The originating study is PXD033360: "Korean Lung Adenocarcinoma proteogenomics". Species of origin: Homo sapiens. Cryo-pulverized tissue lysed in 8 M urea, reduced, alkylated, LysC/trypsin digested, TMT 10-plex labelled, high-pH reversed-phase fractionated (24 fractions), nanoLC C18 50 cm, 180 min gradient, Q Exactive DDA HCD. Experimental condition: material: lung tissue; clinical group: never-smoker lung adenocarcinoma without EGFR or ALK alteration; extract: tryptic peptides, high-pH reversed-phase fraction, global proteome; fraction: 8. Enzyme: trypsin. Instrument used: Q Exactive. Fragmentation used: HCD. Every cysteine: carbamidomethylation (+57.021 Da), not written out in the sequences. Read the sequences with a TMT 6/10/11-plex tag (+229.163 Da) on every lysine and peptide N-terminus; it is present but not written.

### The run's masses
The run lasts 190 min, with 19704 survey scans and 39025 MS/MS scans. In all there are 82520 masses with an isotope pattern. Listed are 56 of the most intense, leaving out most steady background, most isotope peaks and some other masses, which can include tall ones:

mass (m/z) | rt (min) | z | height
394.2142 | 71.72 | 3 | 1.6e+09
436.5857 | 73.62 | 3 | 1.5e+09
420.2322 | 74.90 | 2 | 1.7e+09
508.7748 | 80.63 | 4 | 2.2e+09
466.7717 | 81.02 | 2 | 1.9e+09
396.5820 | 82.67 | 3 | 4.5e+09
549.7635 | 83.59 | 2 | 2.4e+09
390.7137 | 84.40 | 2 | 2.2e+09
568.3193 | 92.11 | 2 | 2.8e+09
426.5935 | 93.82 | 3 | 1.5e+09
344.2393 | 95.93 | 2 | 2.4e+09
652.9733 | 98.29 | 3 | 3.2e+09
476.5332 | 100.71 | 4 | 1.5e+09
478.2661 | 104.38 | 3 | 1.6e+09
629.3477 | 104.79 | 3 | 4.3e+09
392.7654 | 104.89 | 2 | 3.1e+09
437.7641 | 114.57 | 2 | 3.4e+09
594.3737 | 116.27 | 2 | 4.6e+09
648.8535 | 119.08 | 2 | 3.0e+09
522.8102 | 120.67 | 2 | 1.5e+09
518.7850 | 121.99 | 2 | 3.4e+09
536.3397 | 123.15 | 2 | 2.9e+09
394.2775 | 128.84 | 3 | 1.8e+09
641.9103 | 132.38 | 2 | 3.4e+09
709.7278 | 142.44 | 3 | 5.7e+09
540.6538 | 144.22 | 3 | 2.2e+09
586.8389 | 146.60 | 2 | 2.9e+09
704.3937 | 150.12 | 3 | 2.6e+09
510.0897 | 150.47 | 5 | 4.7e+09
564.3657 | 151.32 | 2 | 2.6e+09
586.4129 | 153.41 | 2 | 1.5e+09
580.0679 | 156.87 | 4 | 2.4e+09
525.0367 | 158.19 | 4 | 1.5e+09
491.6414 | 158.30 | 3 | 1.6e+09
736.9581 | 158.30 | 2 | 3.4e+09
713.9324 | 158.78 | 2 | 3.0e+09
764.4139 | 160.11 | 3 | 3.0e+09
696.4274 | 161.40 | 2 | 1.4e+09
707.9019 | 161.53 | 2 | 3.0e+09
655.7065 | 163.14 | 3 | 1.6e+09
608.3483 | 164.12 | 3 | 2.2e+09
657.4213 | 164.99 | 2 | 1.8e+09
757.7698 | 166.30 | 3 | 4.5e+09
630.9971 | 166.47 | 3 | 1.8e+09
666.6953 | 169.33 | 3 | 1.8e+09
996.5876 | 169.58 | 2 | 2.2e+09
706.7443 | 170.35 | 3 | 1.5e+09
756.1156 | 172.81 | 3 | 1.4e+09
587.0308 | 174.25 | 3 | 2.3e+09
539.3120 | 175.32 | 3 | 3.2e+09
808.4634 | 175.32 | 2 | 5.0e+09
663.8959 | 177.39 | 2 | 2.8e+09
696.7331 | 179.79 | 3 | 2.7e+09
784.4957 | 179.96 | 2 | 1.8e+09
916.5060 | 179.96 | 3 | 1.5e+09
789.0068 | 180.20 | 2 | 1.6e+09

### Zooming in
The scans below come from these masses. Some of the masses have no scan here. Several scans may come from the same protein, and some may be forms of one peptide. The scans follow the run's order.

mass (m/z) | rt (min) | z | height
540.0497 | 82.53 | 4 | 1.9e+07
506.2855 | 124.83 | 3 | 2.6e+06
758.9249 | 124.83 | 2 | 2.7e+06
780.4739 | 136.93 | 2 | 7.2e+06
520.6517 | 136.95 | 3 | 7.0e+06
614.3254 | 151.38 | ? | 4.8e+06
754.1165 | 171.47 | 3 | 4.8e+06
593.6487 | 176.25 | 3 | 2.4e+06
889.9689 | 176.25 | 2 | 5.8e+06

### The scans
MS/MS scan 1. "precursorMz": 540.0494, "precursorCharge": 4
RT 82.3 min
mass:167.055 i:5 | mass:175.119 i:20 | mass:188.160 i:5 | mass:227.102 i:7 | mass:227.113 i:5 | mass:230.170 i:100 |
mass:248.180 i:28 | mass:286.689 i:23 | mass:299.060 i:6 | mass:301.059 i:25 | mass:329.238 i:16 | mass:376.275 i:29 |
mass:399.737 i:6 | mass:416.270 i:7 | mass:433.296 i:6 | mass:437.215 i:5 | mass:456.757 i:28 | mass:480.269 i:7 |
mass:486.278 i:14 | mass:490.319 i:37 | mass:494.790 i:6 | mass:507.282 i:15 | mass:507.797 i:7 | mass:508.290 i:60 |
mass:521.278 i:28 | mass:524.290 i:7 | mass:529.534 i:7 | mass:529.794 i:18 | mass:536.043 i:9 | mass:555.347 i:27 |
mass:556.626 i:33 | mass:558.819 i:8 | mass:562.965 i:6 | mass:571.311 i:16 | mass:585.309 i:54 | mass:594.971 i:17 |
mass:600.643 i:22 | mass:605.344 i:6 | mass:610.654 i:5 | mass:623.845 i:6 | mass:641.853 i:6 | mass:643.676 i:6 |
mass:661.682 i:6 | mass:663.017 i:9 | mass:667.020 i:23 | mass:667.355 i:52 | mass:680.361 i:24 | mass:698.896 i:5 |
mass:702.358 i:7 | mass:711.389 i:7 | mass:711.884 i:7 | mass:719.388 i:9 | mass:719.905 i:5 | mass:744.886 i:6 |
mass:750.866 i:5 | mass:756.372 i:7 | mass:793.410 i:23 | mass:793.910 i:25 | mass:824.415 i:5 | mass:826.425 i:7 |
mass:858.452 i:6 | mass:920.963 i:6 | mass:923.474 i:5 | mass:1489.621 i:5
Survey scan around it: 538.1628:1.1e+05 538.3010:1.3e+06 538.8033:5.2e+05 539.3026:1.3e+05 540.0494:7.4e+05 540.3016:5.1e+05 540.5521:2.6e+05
Marked peaks: y_1 +K (376.275), y_2 +N (490.319), y_3 +D (605.344), y_4 +N (719.388), y_6++ +LR (494.790), y_7++ +Q (558.819), y_9++ +NE (680.361), y_10++ +E (744.886), y_11++ +P (793.410), b_1 +V (329.238), b_2 +S (416.270), b_3++ +R (286.689), b_5++ +PE (399.737), b_6++ +N (456.757), b_7++ +E (521.278), b_8++ +Q (585.309), b_9++ +L (641.853), b_10++ +R (719.905), b_10+++ (480.269), b_12+++ +ND (556.626), y_4-NH3 (702.358), y_6-NH3++ (486.278), b_3-NH3 (555.347), b_10-NH3++ (711.389), int(PE) (227.102), tag ion (230.170), y_11++ isotope (793.910)
Match: VSRPENEQLRNDNK
Confidence: very strong, 99%
Protein: Protein LSM14 homolog A (LSM14A, Q8ND56)

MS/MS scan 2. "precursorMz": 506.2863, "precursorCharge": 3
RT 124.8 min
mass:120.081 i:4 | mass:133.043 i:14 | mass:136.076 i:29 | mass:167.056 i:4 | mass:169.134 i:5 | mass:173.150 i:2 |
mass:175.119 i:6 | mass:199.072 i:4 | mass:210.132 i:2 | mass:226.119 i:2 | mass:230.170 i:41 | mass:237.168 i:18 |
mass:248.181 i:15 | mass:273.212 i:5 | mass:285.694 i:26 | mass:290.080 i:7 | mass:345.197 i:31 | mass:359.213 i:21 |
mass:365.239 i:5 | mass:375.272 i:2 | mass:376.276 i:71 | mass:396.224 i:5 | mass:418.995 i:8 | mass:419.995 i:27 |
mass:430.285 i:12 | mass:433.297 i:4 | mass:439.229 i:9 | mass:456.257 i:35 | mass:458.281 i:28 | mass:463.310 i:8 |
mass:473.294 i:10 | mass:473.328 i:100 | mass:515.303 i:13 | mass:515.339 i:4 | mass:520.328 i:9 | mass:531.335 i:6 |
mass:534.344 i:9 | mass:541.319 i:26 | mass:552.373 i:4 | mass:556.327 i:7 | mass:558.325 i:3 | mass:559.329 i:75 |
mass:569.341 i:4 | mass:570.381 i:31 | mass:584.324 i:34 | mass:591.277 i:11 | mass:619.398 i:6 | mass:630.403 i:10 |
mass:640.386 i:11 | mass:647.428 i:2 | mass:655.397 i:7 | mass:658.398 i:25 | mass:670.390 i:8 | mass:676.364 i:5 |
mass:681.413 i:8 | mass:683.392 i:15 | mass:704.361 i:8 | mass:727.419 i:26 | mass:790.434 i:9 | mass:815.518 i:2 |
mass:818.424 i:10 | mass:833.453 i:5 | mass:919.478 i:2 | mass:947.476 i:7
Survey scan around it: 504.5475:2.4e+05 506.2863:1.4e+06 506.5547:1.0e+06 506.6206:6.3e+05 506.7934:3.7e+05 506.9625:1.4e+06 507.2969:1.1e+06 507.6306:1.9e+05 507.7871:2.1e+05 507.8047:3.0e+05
Marked peaks: y_1 +K (376.276), y_2 +P (473.328), y_2++ (237.168), y_3 +P (570.381), y_3++ (285.694), b_1 +D (345.197), b_2 +L (458.281), b_3 +T (559.329), b_4 +V (658.398), b_5 +C (818.424), b_6 +E (947.476), y_3-H2O (552.373), y_4-H2O (681.413), b_3-H2O (541.319), b_4-H2O (640.386), a_2 (430.285), a_3 (531.335), a_4 (630.403), a_5 (790.434), a_6 (919.478), int(CE) (290.080), imm. C(cam) (133.043), tag ion (230.170)
Match: DLTVCEPPK
Confidence: weak, 60%
Next best: DITVCEPPK, very weak, 35%
These differ only by I and L, which have the same mass.
Protein: Protein LSM14 homolog A (LSM14A, Q8ND56) (or a close relative)

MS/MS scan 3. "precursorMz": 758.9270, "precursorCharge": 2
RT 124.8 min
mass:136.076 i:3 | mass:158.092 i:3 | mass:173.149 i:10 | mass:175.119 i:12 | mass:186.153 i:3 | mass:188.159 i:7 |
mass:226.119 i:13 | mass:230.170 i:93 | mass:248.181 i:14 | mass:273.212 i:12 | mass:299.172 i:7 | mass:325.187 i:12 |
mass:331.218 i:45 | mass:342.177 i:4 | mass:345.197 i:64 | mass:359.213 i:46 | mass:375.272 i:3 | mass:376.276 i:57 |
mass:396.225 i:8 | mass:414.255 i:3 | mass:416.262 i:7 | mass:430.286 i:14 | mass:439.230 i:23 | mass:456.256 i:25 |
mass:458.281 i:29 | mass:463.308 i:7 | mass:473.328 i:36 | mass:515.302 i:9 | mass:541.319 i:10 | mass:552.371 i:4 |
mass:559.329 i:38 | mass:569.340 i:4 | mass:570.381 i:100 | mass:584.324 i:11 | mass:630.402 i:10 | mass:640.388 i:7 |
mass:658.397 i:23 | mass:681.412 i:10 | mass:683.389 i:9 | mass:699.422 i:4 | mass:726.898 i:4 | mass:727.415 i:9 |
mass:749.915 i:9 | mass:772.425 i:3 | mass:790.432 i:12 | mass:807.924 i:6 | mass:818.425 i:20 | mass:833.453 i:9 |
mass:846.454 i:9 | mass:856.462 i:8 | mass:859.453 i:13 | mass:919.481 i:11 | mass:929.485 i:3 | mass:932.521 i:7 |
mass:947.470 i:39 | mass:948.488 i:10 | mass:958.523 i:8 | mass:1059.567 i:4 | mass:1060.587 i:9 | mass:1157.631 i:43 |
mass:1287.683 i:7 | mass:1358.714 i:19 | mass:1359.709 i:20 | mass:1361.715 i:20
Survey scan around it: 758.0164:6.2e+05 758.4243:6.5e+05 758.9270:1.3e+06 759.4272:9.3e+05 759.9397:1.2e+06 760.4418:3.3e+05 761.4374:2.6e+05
Marked peaks: y_1 +K (376.276), y_2 +P (473.328), y_3 +P (570.381), y_4 +E (699.422), y_5 +C (859.453), y_6 +V (958.523), y_7 +T (1059.567), b_1 +D (345.197), b_2 +L (458.281), b_3 +T (559.329), b_4 +V (658.397), b_5 +C (818.425), b_6 +E (947.470), y_3-H2O (552.371), y_4-H2O (681.412), b_3-H2O (541.319), b_4-H2O (640.388), a_2 (430.286), a_4 (630.402), a_5 (790.432), a_6 (919.481), precursor-H2O++ (749.915), tag ion (230.170)
Match: DLTVCEPPK
Confidence: weak, 60%
Next best: DITVCEPPK, very weak, 35%
These differ only by I and L, which have the same mass.
Protein: Protein LSM14 homolog A (LSM14A, Q8ND56) (or a close relative)

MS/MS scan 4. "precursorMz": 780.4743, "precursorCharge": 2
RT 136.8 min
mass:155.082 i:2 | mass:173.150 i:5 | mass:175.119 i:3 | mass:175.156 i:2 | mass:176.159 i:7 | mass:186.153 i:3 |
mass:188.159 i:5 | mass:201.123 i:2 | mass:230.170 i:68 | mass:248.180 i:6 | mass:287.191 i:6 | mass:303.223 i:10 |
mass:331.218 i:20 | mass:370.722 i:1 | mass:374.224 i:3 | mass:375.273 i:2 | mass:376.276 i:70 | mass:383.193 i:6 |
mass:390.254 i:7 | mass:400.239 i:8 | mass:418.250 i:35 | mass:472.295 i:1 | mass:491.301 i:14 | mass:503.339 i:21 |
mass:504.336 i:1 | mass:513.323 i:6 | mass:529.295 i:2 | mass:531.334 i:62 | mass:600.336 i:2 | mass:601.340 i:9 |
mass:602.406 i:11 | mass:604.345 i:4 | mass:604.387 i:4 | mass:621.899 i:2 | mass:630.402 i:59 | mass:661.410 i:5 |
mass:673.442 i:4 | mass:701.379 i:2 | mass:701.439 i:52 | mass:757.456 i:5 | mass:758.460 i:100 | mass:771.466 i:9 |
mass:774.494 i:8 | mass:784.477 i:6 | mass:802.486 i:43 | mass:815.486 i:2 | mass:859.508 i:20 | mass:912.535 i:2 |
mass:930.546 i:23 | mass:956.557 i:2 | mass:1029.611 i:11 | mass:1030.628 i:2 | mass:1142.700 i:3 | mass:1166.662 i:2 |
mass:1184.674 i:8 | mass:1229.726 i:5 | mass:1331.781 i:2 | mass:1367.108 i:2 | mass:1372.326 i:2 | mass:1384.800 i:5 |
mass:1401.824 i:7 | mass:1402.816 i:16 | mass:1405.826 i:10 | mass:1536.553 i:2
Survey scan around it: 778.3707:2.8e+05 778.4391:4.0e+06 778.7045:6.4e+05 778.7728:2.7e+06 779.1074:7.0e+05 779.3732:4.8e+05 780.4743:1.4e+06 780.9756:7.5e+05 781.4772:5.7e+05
Marked peaks: y_1 +K (376.276), y_2 +D (491.301), y_3 +I (604.387), y_4 +G (661.410), y_5 +P (758.460), y_6 +T (859.508), y_7 +A (930.546), y_8 +V (1029.611), y_9 +L (1142.700), y_10 +S (1229.726), b_1 +T (331.218), b_2 +S (418.250), b_3 +L (531.334), b_4 +V (630.402), b_5 +A (701.439), b_6 +T (802.486), b_8 +PG (956.557), b_10 +ID (1184.674), y_7-H2O (912.535), b_2-H2O (400.239), b_3-H2O (513.323), b_6-H2O (784.477), b_10-H2O (1166.662), a_1 (303.223), a_2 (390.254), a_3 (503.339), a_4 (602.406), a_5 (673.442), a_6 (774.494), precursor-H2O++ (771.466), int(PG) (155.082), int(SL) (201.123), int(PGID) (383.193), tag ion (230.170)
Match: TSLVATPGIDK
Confidence: very strong, 99%
Protein: Protein HID1 (HID1, Q8IV36)

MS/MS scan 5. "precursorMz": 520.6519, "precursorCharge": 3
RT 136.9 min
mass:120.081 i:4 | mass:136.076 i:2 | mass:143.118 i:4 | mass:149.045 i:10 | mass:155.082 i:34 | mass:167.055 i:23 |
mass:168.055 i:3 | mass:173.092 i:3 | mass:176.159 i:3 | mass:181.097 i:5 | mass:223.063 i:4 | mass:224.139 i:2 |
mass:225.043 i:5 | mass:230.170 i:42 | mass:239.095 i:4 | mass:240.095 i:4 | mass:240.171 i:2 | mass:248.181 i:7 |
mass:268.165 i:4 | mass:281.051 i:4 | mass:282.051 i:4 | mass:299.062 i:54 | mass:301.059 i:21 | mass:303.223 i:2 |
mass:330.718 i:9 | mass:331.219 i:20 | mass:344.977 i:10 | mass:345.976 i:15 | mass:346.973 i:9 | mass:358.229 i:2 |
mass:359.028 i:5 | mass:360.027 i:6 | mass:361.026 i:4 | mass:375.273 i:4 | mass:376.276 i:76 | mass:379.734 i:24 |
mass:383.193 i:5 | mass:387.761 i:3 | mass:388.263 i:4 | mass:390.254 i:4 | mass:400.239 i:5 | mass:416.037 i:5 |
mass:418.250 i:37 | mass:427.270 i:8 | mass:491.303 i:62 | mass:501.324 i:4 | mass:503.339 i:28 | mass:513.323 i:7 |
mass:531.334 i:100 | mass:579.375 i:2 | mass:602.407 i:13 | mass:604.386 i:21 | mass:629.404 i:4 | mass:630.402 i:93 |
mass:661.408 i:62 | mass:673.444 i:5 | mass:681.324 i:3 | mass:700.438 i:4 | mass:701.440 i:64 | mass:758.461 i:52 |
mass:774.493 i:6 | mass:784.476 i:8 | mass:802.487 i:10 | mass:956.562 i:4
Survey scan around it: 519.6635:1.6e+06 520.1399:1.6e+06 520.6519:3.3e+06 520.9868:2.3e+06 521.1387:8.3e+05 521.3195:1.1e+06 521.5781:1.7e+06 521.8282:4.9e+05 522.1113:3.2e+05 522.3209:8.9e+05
The same neutral mass as scan 4, in a different charge state and at about the same time. The peaks in common include scan 4's b_5, b_6, b_8, y_1, y_2, y_3, y_4 and y_5.
Marked peaks: y_1 +K (376.276), y_2 +D (491.303), y_3 +I (604.386), y_4 +G (661.408), y_5 +P (758.461), y_5++ (379.734), b_1 +T (331.219), b_2 +S (418.250), b_3 +L (531.334), b_4 +V (630.402), b_5 +A (701.440), b_6 +T (802.487), b_8 +PG (956.562), b_2-H2O (400.239), b_3-H2O (513.323), b_6-H2O (784.476), a_1 (303.223), a_2 (390.254), a_3 (503.339), a_4 (602.407), a_5 (673.444), a_6 (774.493), int(PG) (155.082), int(AT) (173.092), int(PGI) (268.165), int(PGID) (383.193), tag ion (230.170)
Match: TSLVATPGIDK
Confidence: very strong, 99%
Protein: Protein HID1 (HID1, Q8IV36)

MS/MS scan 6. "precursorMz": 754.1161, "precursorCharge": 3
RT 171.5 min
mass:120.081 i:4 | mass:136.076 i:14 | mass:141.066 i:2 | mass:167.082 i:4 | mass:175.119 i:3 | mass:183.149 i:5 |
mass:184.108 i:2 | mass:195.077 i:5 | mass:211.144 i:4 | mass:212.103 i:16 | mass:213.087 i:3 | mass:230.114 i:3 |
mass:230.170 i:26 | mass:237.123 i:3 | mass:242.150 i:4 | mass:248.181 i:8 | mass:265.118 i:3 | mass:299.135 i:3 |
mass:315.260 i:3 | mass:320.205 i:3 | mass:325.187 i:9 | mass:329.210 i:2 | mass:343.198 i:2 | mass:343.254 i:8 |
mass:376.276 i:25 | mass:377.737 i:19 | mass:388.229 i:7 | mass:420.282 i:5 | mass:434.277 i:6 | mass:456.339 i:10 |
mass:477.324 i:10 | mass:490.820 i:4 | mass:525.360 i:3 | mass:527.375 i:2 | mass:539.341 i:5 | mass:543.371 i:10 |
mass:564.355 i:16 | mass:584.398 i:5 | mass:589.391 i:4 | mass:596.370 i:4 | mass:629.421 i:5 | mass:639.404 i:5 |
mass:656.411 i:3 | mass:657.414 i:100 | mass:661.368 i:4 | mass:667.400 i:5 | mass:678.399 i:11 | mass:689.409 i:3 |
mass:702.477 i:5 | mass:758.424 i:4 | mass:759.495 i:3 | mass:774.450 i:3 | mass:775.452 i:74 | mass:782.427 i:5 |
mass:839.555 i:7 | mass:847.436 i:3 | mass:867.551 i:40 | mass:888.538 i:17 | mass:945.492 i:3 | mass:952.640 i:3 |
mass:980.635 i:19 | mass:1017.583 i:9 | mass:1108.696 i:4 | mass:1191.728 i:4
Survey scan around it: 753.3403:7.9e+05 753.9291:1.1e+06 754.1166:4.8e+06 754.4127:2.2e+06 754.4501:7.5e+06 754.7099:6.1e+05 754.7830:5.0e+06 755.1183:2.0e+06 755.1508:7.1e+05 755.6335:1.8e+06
Marked peaks: y_1 +K (376.276), y_2 +T (477.324), y_3 +S (564.355), y_4 +N (678.399), y_5 +P (775.452), y_5++ (388.229), y_6 +L (888.538), b_1 +L (343.254), b_2 +L (456.339), b_3 +S (543.371), b_4 +N (657.414), b_6 +PL (867.551), b_7 +L (980.635), b_8 +Q (1108.696), y_4-NH3 (661.368), y_5-NH3 (758.424), b_3-H2O (525.360), b_4-H2O (639.404), b_9-H2O (1191.728), a_1 (315.260), a_4 (629.421), a_6 (839.555), a_7 (952.640), int(PL-CO) (183.149), int(NP-CO) (184.108), int(PL) (211.144), int(NP) (212.103), int(QT) (230.114), int(TY-CO) (237.123), int(LQ) (242.150), int(TY) (265.118), int(SNP) (299.135), int(NPL) (325.187), int(LQT) (343.198), imm. Y (136.076), tag ion (230.170)
Match: LLSNPLLQTYLPNSTK
Confidence: very strong, 99%
Protein: Protein HID1 (HID1, Q8IV36)

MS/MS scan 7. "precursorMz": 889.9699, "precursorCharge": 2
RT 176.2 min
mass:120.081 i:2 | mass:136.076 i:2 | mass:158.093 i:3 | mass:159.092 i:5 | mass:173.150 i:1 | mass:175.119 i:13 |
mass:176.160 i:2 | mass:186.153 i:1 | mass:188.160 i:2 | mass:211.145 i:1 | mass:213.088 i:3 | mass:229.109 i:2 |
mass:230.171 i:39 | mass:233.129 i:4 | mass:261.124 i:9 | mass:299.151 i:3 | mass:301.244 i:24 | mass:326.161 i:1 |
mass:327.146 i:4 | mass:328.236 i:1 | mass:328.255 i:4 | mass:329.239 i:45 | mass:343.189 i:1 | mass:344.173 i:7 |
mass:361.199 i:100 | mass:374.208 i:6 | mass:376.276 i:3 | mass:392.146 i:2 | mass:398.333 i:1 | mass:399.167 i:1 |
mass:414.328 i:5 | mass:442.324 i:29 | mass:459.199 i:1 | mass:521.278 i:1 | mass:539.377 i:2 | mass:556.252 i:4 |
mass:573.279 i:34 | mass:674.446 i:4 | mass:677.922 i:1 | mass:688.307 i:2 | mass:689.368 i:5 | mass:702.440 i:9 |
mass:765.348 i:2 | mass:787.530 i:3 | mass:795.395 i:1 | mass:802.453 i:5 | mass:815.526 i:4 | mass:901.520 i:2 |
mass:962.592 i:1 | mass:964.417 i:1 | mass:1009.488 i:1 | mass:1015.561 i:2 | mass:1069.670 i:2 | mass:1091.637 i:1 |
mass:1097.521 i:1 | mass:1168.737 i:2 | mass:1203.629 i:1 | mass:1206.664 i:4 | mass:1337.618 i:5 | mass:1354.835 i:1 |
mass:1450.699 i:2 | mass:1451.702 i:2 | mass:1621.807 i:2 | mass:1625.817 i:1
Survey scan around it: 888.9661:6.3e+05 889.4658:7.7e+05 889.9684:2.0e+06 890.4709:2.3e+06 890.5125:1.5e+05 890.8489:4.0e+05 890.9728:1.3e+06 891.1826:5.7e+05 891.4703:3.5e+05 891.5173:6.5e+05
Marked peaks: y_1 +R (175.119), y_2 +W (361.199), y_4 +PD (573.279), y_5 +D (688.307), y_7 +FE (964.417), y_10 +PYI (1337.618), y_11 +L (1450.699), b_1 +V (329.239), b_2 +L (442.324), b_3 +P (539.377), b_4 +Y (702.440), b_5 +I (815.526), b_6 +F (962.592), b_7 +E (1091.637), b_8 +D (1206.664), y_1-NH3 (158.093), y_2-H2O (343.189), y_2-NH3 (344.173), y_3-NH3 (459.199), y_4-NH3 (556.252), a_1 (301.244), a_2 (414.328), a_4 (674.446), a_5 (787.530), int(LP) (211.145), int(DP) (213.088), int(PY-CO) (233.129), int(PY) (261.124), int(LPY) (374.208), int(FED) (392.146), int(PDW) (399.167), int(PYIF) (521.278), int(PYIFED) (765.348), imm. F (120.081), imm. Y (136.076), imm. W (159.092), tag ion (230.171), y_11 isotope (1451.702)
Match: VLPYIFEDPDWR
Confidence: very strong, 99%
Protein: Protein HID1 (HID1, Q8IV36)

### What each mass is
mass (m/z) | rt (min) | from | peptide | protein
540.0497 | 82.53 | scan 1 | VSRPENEQLRNDNK | LSM14A
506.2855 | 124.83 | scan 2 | DLTVCEPPK (I or L uncertain) | LSM14A (or a close relative)
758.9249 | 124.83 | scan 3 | DLTVCEPPK (I or L uncertain) | LSM14A (or a close relative)
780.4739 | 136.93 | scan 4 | TSLVATPGIDK | HID1
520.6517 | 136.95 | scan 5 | TSLVATPGIDK | HID1
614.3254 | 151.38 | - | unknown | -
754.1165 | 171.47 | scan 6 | LLSNPLLQTYLPNSTK | HID1
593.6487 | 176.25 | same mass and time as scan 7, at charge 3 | VLPYIFEDPDWR | HID1
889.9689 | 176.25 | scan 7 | VLPYIFEDPDWR | HID1

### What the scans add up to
- Scans 1, 2 and 3: 2 peptides of Protein LSM14 homolog A (LSM14A, Q8ND56). These scans cover residues 74-82 and 244-257 of its 463 residues. 1 of the peptides could also come from a close relative.
- Scans 4, 5, 6 and 7: 3 peptides of Protein HID1 (HID1, Q8IV36). These scans cover residues 104-115, 348-363 and 615-625 of its 788 residues.